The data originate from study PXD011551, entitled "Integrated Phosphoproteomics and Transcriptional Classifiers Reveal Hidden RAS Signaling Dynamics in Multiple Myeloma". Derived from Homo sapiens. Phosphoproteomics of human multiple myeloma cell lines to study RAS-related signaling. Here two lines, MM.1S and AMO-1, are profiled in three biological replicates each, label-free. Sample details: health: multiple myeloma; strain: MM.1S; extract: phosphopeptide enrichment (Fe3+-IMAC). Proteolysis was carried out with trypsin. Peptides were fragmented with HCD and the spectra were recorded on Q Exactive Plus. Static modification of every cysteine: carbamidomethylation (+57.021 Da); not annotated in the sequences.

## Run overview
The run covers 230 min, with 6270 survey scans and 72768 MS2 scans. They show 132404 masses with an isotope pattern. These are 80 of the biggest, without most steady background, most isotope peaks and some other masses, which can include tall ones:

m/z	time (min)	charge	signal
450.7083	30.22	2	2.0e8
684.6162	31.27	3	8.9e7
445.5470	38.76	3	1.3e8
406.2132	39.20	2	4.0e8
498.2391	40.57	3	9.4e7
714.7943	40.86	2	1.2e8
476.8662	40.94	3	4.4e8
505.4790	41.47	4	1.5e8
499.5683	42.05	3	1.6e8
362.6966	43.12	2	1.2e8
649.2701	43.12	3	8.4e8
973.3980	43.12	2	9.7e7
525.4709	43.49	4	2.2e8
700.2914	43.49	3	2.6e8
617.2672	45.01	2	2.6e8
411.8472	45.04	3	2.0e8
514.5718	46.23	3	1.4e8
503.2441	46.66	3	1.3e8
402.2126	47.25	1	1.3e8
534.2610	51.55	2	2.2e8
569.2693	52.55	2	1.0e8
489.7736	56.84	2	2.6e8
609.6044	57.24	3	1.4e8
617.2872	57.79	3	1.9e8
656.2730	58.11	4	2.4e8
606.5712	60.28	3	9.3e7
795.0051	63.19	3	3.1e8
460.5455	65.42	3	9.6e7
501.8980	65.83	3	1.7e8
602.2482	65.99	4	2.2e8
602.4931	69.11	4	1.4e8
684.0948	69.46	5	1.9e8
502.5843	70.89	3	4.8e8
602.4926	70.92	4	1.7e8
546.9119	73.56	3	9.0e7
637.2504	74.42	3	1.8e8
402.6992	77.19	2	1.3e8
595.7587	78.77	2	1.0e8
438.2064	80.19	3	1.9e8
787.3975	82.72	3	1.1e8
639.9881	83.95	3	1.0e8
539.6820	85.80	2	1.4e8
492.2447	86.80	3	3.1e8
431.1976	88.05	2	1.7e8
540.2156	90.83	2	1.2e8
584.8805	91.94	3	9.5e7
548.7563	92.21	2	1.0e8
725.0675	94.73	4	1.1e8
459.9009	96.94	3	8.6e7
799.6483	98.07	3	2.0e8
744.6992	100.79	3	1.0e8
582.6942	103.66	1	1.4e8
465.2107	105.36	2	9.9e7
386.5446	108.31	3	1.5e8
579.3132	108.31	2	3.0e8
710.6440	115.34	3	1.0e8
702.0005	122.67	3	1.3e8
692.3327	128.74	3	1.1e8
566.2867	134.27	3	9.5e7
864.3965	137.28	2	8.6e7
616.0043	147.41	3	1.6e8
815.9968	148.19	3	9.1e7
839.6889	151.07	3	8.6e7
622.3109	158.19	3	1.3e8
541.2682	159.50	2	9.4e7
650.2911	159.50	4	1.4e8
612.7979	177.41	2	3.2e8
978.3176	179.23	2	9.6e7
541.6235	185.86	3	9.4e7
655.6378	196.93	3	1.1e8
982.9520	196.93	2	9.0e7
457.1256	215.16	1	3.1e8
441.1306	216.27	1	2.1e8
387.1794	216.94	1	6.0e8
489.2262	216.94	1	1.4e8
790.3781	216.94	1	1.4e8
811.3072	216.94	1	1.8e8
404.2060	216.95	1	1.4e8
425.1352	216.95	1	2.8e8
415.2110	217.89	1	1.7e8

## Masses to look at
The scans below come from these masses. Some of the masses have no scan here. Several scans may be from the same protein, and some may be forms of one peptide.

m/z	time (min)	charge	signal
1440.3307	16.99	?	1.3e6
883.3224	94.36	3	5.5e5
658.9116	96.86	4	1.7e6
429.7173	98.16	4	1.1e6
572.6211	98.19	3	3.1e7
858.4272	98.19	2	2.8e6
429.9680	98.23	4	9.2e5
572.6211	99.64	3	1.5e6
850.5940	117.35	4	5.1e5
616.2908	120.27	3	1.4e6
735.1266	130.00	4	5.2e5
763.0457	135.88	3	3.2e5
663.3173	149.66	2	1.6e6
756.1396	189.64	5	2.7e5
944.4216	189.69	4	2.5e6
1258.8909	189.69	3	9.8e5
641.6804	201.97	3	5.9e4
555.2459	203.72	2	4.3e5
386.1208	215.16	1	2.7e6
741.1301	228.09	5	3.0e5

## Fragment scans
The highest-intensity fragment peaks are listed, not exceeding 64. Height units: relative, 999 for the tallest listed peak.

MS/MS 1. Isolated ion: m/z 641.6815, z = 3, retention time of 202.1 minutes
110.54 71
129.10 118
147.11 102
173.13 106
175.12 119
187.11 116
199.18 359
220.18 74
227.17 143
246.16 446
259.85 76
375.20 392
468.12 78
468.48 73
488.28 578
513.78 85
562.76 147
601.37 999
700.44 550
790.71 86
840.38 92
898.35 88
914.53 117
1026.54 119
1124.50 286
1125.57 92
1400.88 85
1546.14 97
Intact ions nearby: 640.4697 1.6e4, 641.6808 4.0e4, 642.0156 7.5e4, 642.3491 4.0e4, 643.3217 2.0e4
Sequence: LLS(ph)TKGDTLDVVLLEAR [low, 45%]; or LLSTKGDT(ph)LDVVLLEAR [very low, 25%]; or LLST(ph)KGDTLDVVLLEAR [very low, 25%]
The site of the modification is ambiguous.
From: Transcription initiation factor TFIID subunit 3 (TAF3, Q5VWG9)
Fragment assignments (top candidate): 175.12 y1, 246.16 y2, 375.20 y3, 488.28 y4, 601.37 y5, 700.44 y6, 914.53 y8, 227.17 b2, 562.76 b10++, 1026.54 b10-H3PO4, 513.78 b10-H3PO4++, 199.18 a2

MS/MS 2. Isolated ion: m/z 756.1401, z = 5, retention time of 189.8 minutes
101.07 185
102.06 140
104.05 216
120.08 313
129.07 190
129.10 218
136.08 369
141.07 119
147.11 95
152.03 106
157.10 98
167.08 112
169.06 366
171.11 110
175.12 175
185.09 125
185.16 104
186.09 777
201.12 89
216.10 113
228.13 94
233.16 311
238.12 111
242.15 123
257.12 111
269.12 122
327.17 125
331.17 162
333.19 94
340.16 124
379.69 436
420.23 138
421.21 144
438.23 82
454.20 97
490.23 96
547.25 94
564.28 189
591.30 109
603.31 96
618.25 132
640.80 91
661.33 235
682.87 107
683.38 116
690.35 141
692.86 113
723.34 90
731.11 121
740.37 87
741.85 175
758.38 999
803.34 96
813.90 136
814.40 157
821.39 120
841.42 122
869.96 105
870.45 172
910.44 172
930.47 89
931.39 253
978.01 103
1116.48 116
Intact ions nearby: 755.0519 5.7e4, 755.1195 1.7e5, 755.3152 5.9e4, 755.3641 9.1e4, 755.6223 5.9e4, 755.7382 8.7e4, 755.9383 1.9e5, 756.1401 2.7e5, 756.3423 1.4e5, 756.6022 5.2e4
Sequence: GQPGNAYDGAGQPSAAYLSMSQGAVANANST(ph)PPPYER via the M+2 peak [fairly high, 85%]
From: RNA-binding protein 14 (RBM14, Q96PK6)
Fragment assignments: 175.12 y1, 564.28 y4, 661.33 y5, 331.17 y5++, 758.38 y6, 379.69 y6++, 186.09 b2, 340.16 b4, 931.39 b10, 1116.48 b12, 547.25 y4-NH3, 740.37 y6-H2O, 841.42 y7-H3PO4, 421.21 y7-H3PO4++, 169.06 b2-NH3, 129.07 GA internal, 157.10 PS-CO internal, 167.08 PS-H2O internal, 171.11 AV internal, 185.09 PS internal, 201.12 LS internal, 216.10 SQ internal, 228.13 GAV internal, 242.15 AVA internal, 257.12 AGQ internal, 269.12 PGN internal, 327.17 PSAA internal, 490.23 PSAAY internal, 101.07 immonium Q, 102.06 immonium E, 104.05 immonium M, 136.08 immonium Y

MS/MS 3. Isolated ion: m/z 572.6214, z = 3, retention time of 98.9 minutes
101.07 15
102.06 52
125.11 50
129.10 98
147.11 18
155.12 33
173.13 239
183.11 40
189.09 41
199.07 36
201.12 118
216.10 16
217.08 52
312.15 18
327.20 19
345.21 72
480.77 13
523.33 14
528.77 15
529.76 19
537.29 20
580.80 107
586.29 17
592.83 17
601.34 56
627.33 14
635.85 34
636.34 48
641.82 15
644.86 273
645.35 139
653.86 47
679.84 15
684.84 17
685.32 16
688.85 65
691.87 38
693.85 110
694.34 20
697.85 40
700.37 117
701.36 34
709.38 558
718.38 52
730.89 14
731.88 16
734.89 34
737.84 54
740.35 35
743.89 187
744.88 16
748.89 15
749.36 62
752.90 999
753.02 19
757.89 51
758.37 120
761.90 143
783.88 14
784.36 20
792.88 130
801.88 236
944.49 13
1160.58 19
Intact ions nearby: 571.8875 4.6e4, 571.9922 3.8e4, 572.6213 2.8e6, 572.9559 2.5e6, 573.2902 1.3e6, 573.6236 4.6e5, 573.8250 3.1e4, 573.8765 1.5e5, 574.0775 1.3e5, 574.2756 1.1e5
Sequence: LSESQLSFRRS(ph)PTK [fairly high, 85%]; or LSESQLS(ph)FRRSPTK [very low, 10%]
The site of the modification is ambiguous.
From: RNA-binding protein 14 (RBM14, Q96PK6)
Fragment assignments (top candidate): 147.11 y1, 345.21 y3, 529.76 y8++, 693.85 y11++, 758.37 y12++, 801.88 y13++, 201.12 b2, 129.10 y1-H2O, 327.20 y3-H2O, 480.77 y8-H3PO4++, 601.34 y10-H3PO4++, 641.82 y10-NH3++, 644.86 y11-H3PO4++, 684.84 y11-H2O++, 709.38 y12-H3PO4++, 749.36 y12-H2O++, 752.90 y13-H3PO4++, 792.88 y13-H2O++, 183.11 b2-H2O, 312.15 b3-H2O, 173.13 a2, 189.09 SE-CO internal, 199.07 SE-H2O internal, 216.10 SQ internal, 217.08 SE internal, 101.07 immonium Q, 102.06 immonium E

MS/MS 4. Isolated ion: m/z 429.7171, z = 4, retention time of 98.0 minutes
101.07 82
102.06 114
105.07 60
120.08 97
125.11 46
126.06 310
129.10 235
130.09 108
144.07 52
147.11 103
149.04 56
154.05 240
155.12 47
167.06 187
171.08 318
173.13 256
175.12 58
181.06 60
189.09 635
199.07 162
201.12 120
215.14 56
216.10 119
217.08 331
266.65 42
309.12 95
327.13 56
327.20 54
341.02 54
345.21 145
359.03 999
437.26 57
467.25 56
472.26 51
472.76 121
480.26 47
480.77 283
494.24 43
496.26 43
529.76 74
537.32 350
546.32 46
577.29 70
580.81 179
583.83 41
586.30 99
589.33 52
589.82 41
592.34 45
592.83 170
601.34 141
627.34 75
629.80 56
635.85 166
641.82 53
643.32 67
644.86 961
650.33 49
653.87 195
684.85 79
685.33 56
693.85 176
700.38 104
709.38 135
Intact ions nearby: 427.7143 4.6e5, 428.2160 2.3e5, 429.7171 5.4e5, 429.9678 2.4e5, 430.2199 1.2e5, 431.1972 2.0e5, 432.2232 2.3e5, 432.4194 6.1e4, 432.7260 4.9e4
The same neutral mass as scan 3, in a different charge state. The peaks in common include scan 3's b2, y1, y3, y8++ and y11++.
Sequence: LSESQLSFRRS(ph)PTK [fairly high, 90%]
From: RNA-binding protein 14 (RBM14, Q96PK6)
Fragment assignments: 147.11 y1, 345.21 y3, 529.76 y8++, 586.30 y9++, 650.33 y10++, 693.85 y11++, 201.12 b2, 129.10 y1-H2O, 130.09 y1-NH3, 327.20 y3-H2O, 437.26 y7-H3PO4++, 480.77 y8-H3PO4++, 537.32 y9-H3PO4++, 577.29 y9-H2O++, 601.34 y10-H3PO4++, 641.82 y10-NH3++, 644.86 y11-H3PO4++, 684.85 y11-H2O++, 685.33 y11-NH3++, 709.38 y12-H3PO4++, 173.13 a2, 101.07 immonium Q, 102.06 immonium E, 120.08 immonium F

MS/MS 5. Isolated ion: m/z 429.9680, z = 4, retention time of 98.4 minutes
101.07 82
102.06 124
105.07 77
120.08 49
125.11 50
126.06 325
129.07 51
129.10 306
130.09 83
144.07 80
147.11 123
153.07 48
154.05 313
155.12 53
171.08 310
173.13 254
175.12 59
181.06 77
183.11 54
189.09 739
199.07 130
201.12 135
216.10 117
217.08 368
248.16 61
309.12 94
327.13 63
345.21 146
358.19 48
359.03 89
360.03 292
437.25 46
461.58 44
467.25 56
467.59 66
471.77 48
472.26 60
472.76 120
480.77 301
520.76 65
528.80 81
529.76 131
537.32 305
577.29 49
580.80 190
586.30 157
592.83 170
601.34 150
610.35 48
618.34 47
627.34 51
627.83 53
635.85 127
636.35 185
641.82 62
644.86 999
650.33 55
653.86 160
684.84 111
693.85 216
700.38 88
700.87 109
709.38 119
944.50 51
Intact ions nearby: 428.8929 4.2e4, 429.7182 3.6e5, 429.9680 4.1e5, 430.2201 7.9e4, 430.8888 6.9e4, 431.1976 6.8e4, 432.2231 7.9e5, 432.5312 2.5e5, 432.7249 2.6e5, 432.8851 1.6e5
Sequence: LSESQLSFRRS(ph)PTK via the M+1 peak [fairly high, 95%]
From: RNA-binding protein 14 (RBM14, Q96PK6)
Fragment assignments: 147.11 y1, 248.16 y2, 345.21 y3, 529.76 y8++, 586.30 y9++, 650.33 y10++, 693.85 y11++, 201.12 b2, 129.10 y1-H2O, 130.09 y1-NH3, 437.25 y7-H3PO4++, 480.77 y8-H3PO4++, 520.76 y8-H2O++, 537.32 y9-H3PO4++, 577.29 y9-H2O++, 601.34 y10-H3PO4++, 641.82 y10-NH3++, 644.86 y11-H3PO4++, 684.84 y11-H2O++, 709.38 y12-H3PO4++, 183.11 b2-H2O, 173.13 a2, 101.07 immonium Q, 102.06 immonium E, 120.08 immonium F

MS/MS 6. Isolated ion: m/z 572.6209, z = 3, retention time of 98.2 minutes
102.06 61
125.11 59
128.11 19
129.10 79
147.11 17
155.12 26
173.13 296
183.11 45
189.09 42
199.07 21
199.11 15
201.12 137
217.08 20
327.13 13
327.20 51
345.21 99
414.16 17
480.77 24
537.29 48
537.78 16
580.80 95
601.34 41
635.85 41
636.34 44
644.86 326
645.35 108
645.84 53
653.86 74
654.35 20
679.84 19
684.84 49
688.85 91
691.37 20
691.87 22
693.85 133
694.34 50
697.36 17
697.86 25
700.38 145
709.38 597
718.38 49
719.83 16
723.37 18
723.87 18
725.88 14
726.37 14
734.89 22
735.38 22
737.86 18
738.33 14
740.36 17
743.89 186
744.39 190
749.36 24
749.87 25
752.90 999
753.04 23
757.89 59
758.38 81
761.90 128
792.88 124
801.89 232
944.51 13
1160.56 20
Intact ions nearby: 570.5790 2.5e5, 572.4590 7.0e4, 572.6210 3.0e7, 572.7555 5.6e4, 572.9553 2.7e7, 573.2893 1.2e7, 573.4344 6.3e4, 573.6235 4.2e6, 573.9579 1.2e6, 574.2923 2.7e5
The same precursor as scan 3. Recurring here: that scan's b2, y1, y3, y11++, y12++ and y13++.
Sequence: LSESQLSFRRS(ph)PTK [fairly high, 90%]; or LSESQLS(ph)FRRSPTK [very low, 5%]
The site of the modification is ambiguous.
From: RNA-binding protein 14 (RBM14, Q96PK6)
Fragment assignments (top candidate): 147.11 y1, 345.21 y3, 693.85 y11++, 758.38 y12++, 801.89 y13++, 201.12 b2, 129.10 y1-H2O, 327.20 y3-H2O, 480.77 y8-H3PO4++, 601.34 y10-H3PO4++, 644.86 y11-H3PO4++, 684.84 y11-H2O++, 709.38 y12-H3PO4++, 749.36 y12-H2O++, 752.90 y13-H3PO4++, 792.88 y13-H2O++, 183.11 b2-H2O, 173.13 a2, 189.09 SE-CO internal, 199.07 SE-H2O internal, 199.11 PT internal, 217.08 SE internal, 102.06 immonium E, 749.87 y12-H2O++ isotope

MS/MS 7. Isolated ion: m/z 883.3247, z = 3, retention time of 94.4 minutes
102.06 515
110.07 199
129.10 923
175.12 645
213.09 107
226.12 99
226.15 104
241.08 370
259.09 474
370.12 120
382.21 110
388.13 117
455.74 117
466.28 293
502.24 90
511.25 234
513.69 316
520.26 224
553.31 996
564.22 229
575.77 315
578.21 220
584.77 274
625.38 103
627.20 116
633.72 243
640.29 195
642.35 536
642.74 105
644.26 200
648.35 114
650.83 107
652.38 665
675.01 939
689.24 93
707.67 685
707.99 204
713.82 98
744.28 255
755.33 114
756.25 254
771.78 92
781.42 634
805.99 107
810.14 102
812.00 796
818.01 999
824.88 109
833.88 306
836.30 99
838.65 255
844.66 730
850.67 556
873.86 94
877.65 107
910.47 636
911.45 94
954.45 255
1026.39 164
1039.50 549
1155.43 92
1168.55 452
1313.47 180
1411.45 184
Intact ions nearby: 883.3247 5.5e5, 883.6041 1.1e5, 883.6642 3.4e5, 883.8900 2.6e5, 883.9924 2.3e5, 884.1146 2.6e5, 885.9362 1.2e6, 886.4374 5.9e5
Sequence: EDRENS(ph)DDT(ph)EEEEEEVSYKR [high, 99%]
From: Zinc finger protein 652 (ZNF652, Q9Y2D9)
Fragment assignments: 175.12 y1, 466.28 y3, 553.31 y4, 652.38 y5, 781.42 y6, 910.47 y7, 455.74 y7++, 1039.50 y8, 520.26 y8++, 1168.55 y9, 584.77 y9++, 713.82 y11++, 644.26 b5, 382.21 y6-H2O++, 511.25 y8-H2O++, 575.77 y9-H2O++, 640.29 y10-H2O++, 755.33 y12-H3PO4++, 627.20 b10-H3PO4++, 756.25 b12-H3PO4++, 102.06 a1, 850.67 precursor-H3PO4+++, 877.65 precursor-NH3+++, 241.08 EE-H2O internal, 259.09 EE internal, 370.12 EEE-H2O internal, 388.13 EEE internal

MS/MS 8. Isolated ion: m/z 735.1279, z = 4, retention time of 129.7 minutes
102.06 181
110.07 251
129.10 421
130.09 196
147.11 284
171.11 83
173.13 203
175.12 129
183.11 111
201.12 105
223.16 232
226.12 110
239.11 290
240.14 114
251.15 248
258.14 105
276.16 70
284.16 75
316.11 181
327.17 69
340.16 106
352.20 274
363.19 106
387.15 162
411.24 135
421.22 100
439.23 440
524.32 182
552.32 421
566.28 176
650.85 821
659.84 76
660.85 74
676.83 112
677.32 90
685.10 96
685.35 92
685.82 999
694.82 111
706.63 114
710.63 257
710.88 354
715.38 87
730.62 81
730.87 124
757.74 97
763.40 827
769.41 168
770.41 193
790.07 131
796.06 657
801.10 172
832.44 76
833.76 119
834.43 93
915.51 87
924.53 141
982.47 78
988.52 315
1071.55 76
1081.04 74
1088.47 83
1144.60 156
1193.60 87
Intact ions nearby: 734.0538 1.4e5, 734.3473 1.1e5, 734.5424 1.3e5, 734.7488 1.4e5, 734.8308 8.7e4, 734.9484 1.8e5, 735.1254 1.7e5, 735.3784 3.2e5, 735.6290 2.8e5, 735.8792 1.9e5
Sequence: VTTHIPQT(ph)PVRPETPNRTPSATLSEK [medium, 70%]; or VTTHIPQTPVRPET(ph)PNRTPSATLSEK [very low, 20%]
The site of the modification is ambiguous.
From: Transcription initiation factor TFIID subunit 3 (TAF3, Q5VWG9)
Fragment assignments (top candidate): 147.11 y1, 276.16 y2, 363.19 y3, 832.44 y8, 650.85 y12++, 1081.04 y19++, 1193.60 y21++, 796.06 y21+++, 833.76 y22+++, 659.84 y23++++, 685.10 y24++++, 201.12 b2, 439.23 b4, 552.32 b5, 129.10 y1-H2O, 130.09 y1-NH3, 258.14 y2-H2O, 1144.60 y21-H3PO4++, 183.11 b2-H2O, 284.16 b3-H2O, 421.22 b4-H2O, 770.41 b14-H3PO4++, 173.13 a2, 411.24 a4, 524.32 a5, 710.63 precursor-H3PO4++++, 730.62 precursor-H2O++++, 730.87 precursor-NH3++++, 223.16 HI-CO internal, 226.12 PQ internal, 239.11 TH internal, 251.15 HI internal, 340.16 TTH internal, 352.20 THI internal, 102.06 immonium E, 110.07 immonium H, 710.88 precursor-H3PO4++++ isotope

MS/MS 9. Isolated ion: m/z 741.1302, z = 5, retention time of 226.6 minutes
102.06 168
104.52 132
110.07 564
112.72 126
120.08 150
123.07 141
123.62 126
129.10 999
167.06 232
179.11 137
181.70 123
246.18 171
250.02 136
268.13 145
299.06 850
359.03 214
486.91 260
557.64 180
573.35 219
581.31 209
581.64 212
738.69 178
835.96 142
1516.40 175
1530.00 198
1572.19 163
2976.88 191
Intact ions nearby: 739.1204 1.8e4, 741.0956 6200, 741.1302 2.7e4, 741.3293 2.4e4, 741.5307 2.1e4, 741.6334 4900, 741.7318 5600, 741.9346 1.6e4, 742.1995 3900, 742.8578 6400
Sequence: none found

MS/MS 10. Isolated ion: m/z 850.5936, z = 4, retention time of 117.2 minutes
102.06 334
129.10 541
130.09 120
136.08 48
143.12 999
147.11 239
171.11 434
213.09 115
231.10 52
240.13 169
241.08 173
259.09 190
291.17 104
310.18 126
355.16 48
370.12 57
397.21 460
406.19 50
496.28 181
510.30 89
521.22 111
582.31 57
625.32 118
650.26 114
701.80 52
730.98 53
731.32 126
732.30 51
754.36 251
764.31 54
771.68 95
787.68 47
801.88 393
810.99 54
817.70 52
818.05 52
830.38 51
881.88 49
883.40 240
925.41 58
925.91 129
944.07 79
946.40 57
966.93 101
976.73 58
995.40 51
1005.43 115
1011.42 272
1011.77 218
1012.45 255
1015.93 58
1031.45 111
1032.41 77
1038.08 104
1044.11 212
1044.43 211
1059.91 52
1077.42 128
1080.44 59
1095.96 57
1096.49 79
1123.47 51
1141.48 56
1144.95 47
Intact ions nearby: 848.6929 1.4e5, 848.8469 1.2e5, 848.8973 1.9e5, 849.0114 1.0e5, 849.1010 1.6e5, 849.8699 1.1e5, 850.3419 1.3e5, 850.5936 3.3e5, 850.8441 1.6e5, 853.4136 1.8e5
Sequence: AVS(ph)DVHAVKEDRENS(ph)DDTEEEEEEVSYK via the M+1 peak [low, 55%]; or AVSDVHAVKEDRENS(ph)DDT(ph)EEEEEEVSYK via the M+1 peak [very low, 20%]; or AVS(ph)DVHAVKEDRENSDDT(ph)EEEEEEVSYK via the M+1 peak [very low, 15%]
The site of the modification is ambiguous.
From: Zinc finger protein 652 (ZNF652, Q9Y2D9)
Fragment assignments (top candidate): 147.11 y1, 310.18 y2, 397.21 y3, 496.28 y4, 625.32 y5, 754.36 y6, 883.40 y7, 1012.45 y8, 1141.48 y9, 171.11 b2, 129.10 y1-H2O, 130.09 y1-NH3, 1123.47 y9-H2O, 240.13 b3-H3PO4, 355.16 b4-H3PO4, 1015.93 b18-H3PO4++, 1080.44 b19-H3PO4++, 143.12 a2, 213.09 TE-H2O internal, 231.10 TE internal, 241.08 EE-H2O internal, 259.09 EE internal, 102.06 immonium E, 136.08 immonium Y

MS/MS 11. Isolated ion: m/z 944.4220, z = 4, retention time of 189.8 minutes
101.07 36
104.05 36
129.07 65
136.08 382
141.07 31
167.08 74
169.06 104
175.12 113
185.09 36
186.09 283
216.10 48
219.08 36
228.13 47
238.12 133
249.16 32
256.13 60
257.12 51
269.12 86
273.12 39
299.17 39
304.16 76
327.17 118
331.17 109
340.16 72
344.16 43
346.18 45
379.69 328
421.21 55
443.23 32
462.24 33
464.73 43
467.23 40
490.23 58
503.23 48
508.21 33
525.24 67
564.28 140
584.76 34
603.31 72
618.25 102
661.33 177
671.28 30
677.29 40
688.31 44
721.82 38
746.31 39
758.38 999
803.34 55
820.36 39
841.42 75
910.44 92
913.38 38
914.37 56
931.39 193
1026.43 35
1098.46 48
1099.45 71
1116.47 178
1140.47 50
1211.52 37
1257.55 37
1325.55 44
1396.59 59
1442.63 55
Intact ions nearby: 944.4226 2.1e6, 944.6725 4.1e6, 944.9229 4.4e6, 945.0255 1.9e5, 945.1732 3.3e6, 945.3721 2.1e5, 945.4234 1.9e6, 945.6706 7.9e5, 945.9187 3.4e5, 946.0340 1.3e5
Sequence: GQPGNAYDGAGQPSAAYLSMSQGAVANANST(ph)PPPYER [high, 98%]
From: RNA-binding protein 14 (RBM14, Q96PK6)
Fragment assignments: 175.12 y1, 304.16 y2, 467.23 y3, 564.28 y4, 661.33 y5, 331.17 y5++, 758.38 y6, 379.69 y6++, 1026.43 y8, 1140.47 y9, 1211.52 y10, 1325.55 y11, 1396.59 y12, 186.09 b2, 340.16 b4, 525.24 b6, 688.31 b7, 931.39 b10, 1116.47 b12, 1442.63 b16, 841.42 y7-H3PO4, 421.21 y7-H3PO4++, 464.73 y8-H3PO4++, 169.06 b2-NH3, 508.21 b6-NH3, 671.28 b7-NH3, 913.38 b10-H2O, 914.37 b10-NH3, 1098.46 b12-H2O, 1099.45 b12-NH3, 129.07 GA internal, 167.08 PS-H2O internal, 185.09 PS internal, 216.10 SQ internal, 219.08 SM internal, 228.13 GAV internal, 238.12 PSA-H2O internal, 256.13 PSA internal, 257.12 AGQ internal, 269.12 PGN internal, 273.12 SQG internal, 299.17 GAVA internal, 327.17 PSAA internal, 344.16 SQGA internal, 490.23 PSAAY internal, 503.23 PGNAY internal, 603.31 PSAAYL internal, 618.25 PGNAYD internal, 101.07 immonium Q, 104.05 immonium M, 136.08 immonium Y

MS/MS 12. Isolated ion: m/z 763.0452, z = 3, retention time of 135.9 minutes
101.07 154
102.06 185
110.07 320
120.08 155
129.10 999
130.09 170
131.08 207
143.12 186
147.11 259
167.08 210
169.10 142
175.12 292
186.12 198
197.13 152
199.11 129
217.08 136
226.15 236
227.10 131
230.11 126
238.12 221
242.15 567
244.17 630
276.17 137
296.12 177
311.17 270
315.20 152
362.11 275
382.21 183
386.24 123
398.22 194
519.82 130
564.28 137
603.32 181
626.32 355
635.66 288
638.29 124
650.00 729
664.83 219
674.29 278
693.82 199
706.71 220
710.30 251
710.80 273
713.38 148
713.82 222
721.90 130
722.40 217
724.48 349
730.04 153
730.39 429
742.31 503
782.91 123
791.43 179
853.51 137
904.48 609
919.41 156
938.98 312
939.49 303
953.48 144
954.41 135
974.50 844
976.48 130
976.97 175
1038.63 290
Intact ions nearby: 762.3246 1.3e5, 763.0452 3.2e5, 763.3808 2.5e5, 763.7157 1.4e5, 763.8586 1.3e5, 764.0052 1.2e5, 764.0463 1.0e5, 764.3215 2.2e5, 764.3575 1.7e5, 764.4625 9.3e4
Sequence: AGLAS(ph)PEEEDAVGKEPLKAAPK [high, 99%]
From: Protein timeless homolog (TIMELESS, Q9UNS1)
Fragment assignments: 147.11 y1, 244.17 y2, 315.20 y3, 386.24 y4, 724.48 y7, 853.51 y8, 1038.63 y10, 519.82 y10++, 791.43 y15++, 904.48 y17++, 242.15 b3, 129.10 y1-H2O, 130.09 y1-NH3, 226.15 y2-H2O, 782.91 y15-NH3++, 938.98 y18-H3PO4++, 974.50 y19-H3PO4++, 382.21 b5-H3PO4, 101.07 a2, 730.39 precursor-H3PO4+++, 102.06 immonium E

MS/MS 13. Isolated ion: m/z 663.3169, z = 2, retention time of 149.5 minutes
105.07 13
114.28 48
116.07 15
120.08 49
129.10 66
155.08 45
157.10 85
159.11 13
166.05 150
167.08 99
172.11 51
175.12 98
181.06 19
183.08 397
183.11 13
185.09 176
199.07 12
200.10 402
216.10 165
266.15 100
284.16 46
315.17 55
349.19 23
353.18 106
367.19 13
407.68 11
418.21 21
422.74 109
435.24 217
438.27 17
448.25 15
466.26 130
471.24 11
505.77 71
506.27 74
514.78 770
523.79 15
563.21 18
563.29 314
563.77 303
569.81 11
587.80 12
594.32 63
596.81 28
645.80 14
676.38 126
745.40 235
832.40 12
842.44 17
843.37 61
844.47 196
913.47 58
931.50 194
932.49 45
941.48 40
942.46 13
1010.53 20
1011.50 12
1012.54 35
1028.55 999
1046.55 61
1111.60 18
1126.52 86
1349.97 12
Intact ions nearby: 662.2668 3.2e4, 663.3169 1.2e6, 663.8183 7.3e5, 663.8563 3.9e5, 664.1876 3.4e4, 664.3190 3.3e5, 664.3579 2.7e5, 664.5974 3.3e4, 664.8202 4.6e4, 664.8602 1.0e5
Sequence: AQPSVS(ph)LGAPYR [high, 99%]
From: RNA-binding protein 14 (RBM14, Q96PK6)
Fragment assignments: 175.12 y1, 435.24 y3, 506.27 y4, 563.29 y5, 676.38 y6, 843.37 y7, 1126.52 y10, 563.77 y10++, 200.10 b2, 418.21 y3-NH3, 745.40 y7-H3PO4, 844.47 y8-H3PO4, 422.74 y8-H3PO4++, 931.50 y9-H3PO4, 1028.55 y10-H3PO4, 514.78 y10-H3PO4++, 183.08 b2-NH3, 172.11 a2, 157.10 PS-CO internal, 167.08 PS-H2O internal, 185.09 PS internal, 266.15 PSV-H2O internal, 284.16 PSV internal

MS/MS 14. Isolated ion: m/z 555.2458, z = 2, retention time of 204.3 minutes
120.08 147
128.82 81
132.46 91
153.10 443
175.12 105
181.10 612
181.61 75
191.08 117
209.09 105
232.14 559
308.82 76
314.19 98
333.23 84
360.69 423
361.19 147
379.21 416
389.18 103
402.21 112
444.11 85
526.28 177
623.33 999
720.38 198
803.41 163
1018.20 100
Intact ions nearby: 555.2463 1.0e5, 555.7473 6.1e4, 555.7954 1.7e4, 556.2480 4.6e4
Sequence: (pyro)-QPT(ph)PPFFGR [high, 99%]
From: RNA-binding protein 14 (RBM14, Q96PK6)
Fragment assignments: 175.12 y1, 232.14 y2, 379.21 y3, 526.28 y4, 623.33 y5, 720.38 y6, 360.69 y6++, 209.09 b2, 803.41 y7-H3PO4, 402.21 y7-H3PO4++, 191.08 b2-H2O, 389.18 b4-H3PO4, 181.10 a2, 120.08 immonium F

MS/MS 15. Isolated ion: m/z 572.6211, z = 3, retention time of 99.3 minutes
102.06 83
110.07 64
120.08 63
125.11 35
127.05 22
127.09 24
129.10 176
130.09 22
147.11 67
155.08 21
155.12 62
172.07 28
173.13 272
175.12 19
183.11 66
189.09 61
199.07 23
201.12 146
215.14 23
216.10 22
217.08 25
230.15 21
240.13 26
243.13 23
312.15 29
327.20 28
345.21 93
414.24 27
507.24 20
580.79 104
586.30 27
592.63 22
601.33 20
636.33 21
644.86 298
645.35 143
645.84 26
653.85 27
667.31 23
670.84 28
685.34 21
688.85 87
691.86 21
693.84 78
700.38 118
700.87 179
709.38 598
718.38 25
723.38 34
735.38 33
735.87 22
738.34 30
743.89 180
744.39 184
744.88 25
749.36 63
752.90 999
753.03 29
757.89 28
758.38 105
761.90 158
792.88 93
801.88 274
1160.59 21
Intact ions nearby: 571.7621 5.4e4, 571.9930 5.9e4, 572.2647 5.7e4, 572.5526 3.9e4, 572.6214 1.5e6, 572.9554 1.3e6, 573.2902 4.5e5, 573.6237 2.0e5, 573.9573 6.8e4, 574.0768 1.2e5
The same precursor as scan 6. Recurring here: scan 6's b2, y1, y3, y11++, y12++ and y13++.
Sequence: LSESQLSFRRS(ph)PTK [fairly high, 90%]
From: RNA-binding protein 14 (RBM14, Q96PK6)
Fragment assignments: 147.11 y1, 345.21 y3, 586.30 y9++, 693.84 y11++, 758.38 y12++, 801.88 y13++, 201.12 b2, 129.10 y1-H2O, 130.09 y1-NH3, 230.15 y2-H2O, 327.20 y3-H2O, 414.24 y4-H3PO4, 644.86 y11-H3PO4++, 685.34 y11-NH3++, 709.38 y12-H3PO4++, 749.36 y12-H2O++, 752.90 y13-H3PO4++, 792.88 y13-H2O++, 183.11 b2-H2O, 312.15 b3-H2O, 173.13 a2, 189.09 SE-CO internal, 199.07 SE-H2O internal, 216.10 SQ internal, 217.08 SE internal, 102.06 immonium E, 120.08 immonium F

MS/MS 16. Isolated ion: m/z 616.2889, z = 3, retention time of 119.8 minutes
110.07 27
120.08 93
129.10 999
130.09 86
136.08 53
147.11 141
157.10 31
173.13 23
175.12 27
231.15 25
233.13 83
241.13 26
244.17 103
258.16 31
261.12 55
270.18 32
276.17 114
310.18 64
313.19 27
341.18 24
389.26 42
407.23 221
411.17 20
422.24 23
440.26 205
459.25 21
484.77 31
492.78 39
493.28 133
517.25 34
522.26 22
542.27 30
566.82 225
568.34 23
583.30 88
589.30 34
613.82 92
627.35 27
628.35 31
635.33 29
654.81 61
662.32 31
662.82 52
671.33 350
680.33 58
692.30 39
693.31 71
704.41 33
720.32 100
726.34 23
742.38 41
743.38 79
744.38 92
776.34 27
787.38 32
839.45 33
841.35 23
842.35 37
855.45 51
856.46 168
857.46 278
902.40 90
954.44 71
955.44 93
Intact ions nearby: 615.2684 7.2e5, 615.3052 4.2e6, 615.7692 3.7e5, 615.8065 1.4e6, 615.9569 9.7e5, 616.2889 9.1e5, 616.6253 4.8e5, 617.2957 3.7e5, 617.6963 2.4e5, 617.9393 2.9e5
Sequence: TRLS(ph)PPRASYDDPYK via the M+1 peak [fairly high, 90%]
From: RNA-binding protein 14 (RBM14, Q96PK6)
Fragment assignments: 147.11 y1, 310.18 y2, 407.23 y3, 522.26 y4, 654.81 y11++, 258.16 b2, 720.32 b12++, 129.10 y1-H2O, 130.09 y1-NH3, 241.13 b2-NH3, 440.26 b4-H3PO4, 613.82 b11-H3PO4++, 671.33 b12-H3PO4++, 583.30 precursor-H3PO4+++, 136.08 immonium Y

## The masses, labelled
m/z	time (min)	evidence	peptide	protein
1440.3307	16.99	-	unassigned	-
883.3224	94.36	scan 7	EDRENS(ph)DDT(ph)EEEEEEVSYKR	ZNF652
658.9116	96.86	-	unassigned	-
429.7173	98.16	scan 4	LSESQLSFRRS(ph)PTK	RBM14
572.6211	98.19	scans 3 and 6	LSESQLSFRRS(ph)PTK (site uncertain)	RBM14
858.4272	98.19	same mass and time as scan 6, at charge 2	LSESQLSFRRS(ph)PTK (site uncertain)	RBM14
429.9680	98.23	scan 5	LSESQLSFRRS(ph)PTK via the M+1 peak	RBM14
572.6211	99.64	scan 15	LSESQLSFRRS(ph)PTK	RBM14
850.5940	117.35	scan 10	AVS(ph)DVHAVKEDRENS(ph)DDTEEEEEEVSYK via the M+1 peak (site uncertain)	ZNF652
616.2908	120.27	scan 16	TRLS(ph)PPRASYDDPYK via the M+1 peak	RBM14
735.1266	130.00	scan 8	VTTHIPQT(ph)PVRPETPNRTPSATLSEK (site uncertain)	TAF3
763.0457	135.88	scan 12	AGLAS(ph)PEEEDAVGKEPLKAAPK	TIMELESS
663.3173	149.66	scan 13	AQPSVS(ph)LGAPYR	RBM14
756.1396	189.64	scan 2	GQPGNAYDGAGQPSAAYLSMSQGAVANANST(ph)PPPYER via the M+2 peak	RBM14
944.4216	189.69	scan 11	GQPGNAYDGAGQPSAAYLSMSQGAVANANST(ph)PPPYER	RBM14
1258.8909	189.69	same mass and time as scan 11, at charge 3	GQPGNAYDGAGQPSAAYLSMSQGAVANANST(ph)PPPYER	RBM14
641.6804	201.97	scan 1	LLS(ph)TKGDTLDVVLLEAR (site uncertain)	TAF3
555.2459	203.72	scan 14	(pyro)-QPT(ph)PPFFGR	RBM14
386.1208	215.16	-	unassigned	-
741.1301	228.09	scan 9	unassigned	-

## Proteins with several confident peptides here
- Scans 1 and 8: 2 peptides of Transcription initiation factor TFIID subunit 3 (TAF3, Q5VWG9). These scans cover residues 197-213 and 326-351 of its 929 residues.
- Scans 2, 3, 4, 5, 6, 11, 13, 14, 15 and 16: 5 peptides of RNA-binding protein 14 (RBM14, Q96PK6). These scans cover residues 204-212, 275-286, 542-593 and 617-630 of its 669 residues.
- Scans 7 and 10: 2 peptides of Zinc finger protein 652 (ZNF652, Q9Y2D9). These scans cover residues 86-114 of its 606 residues.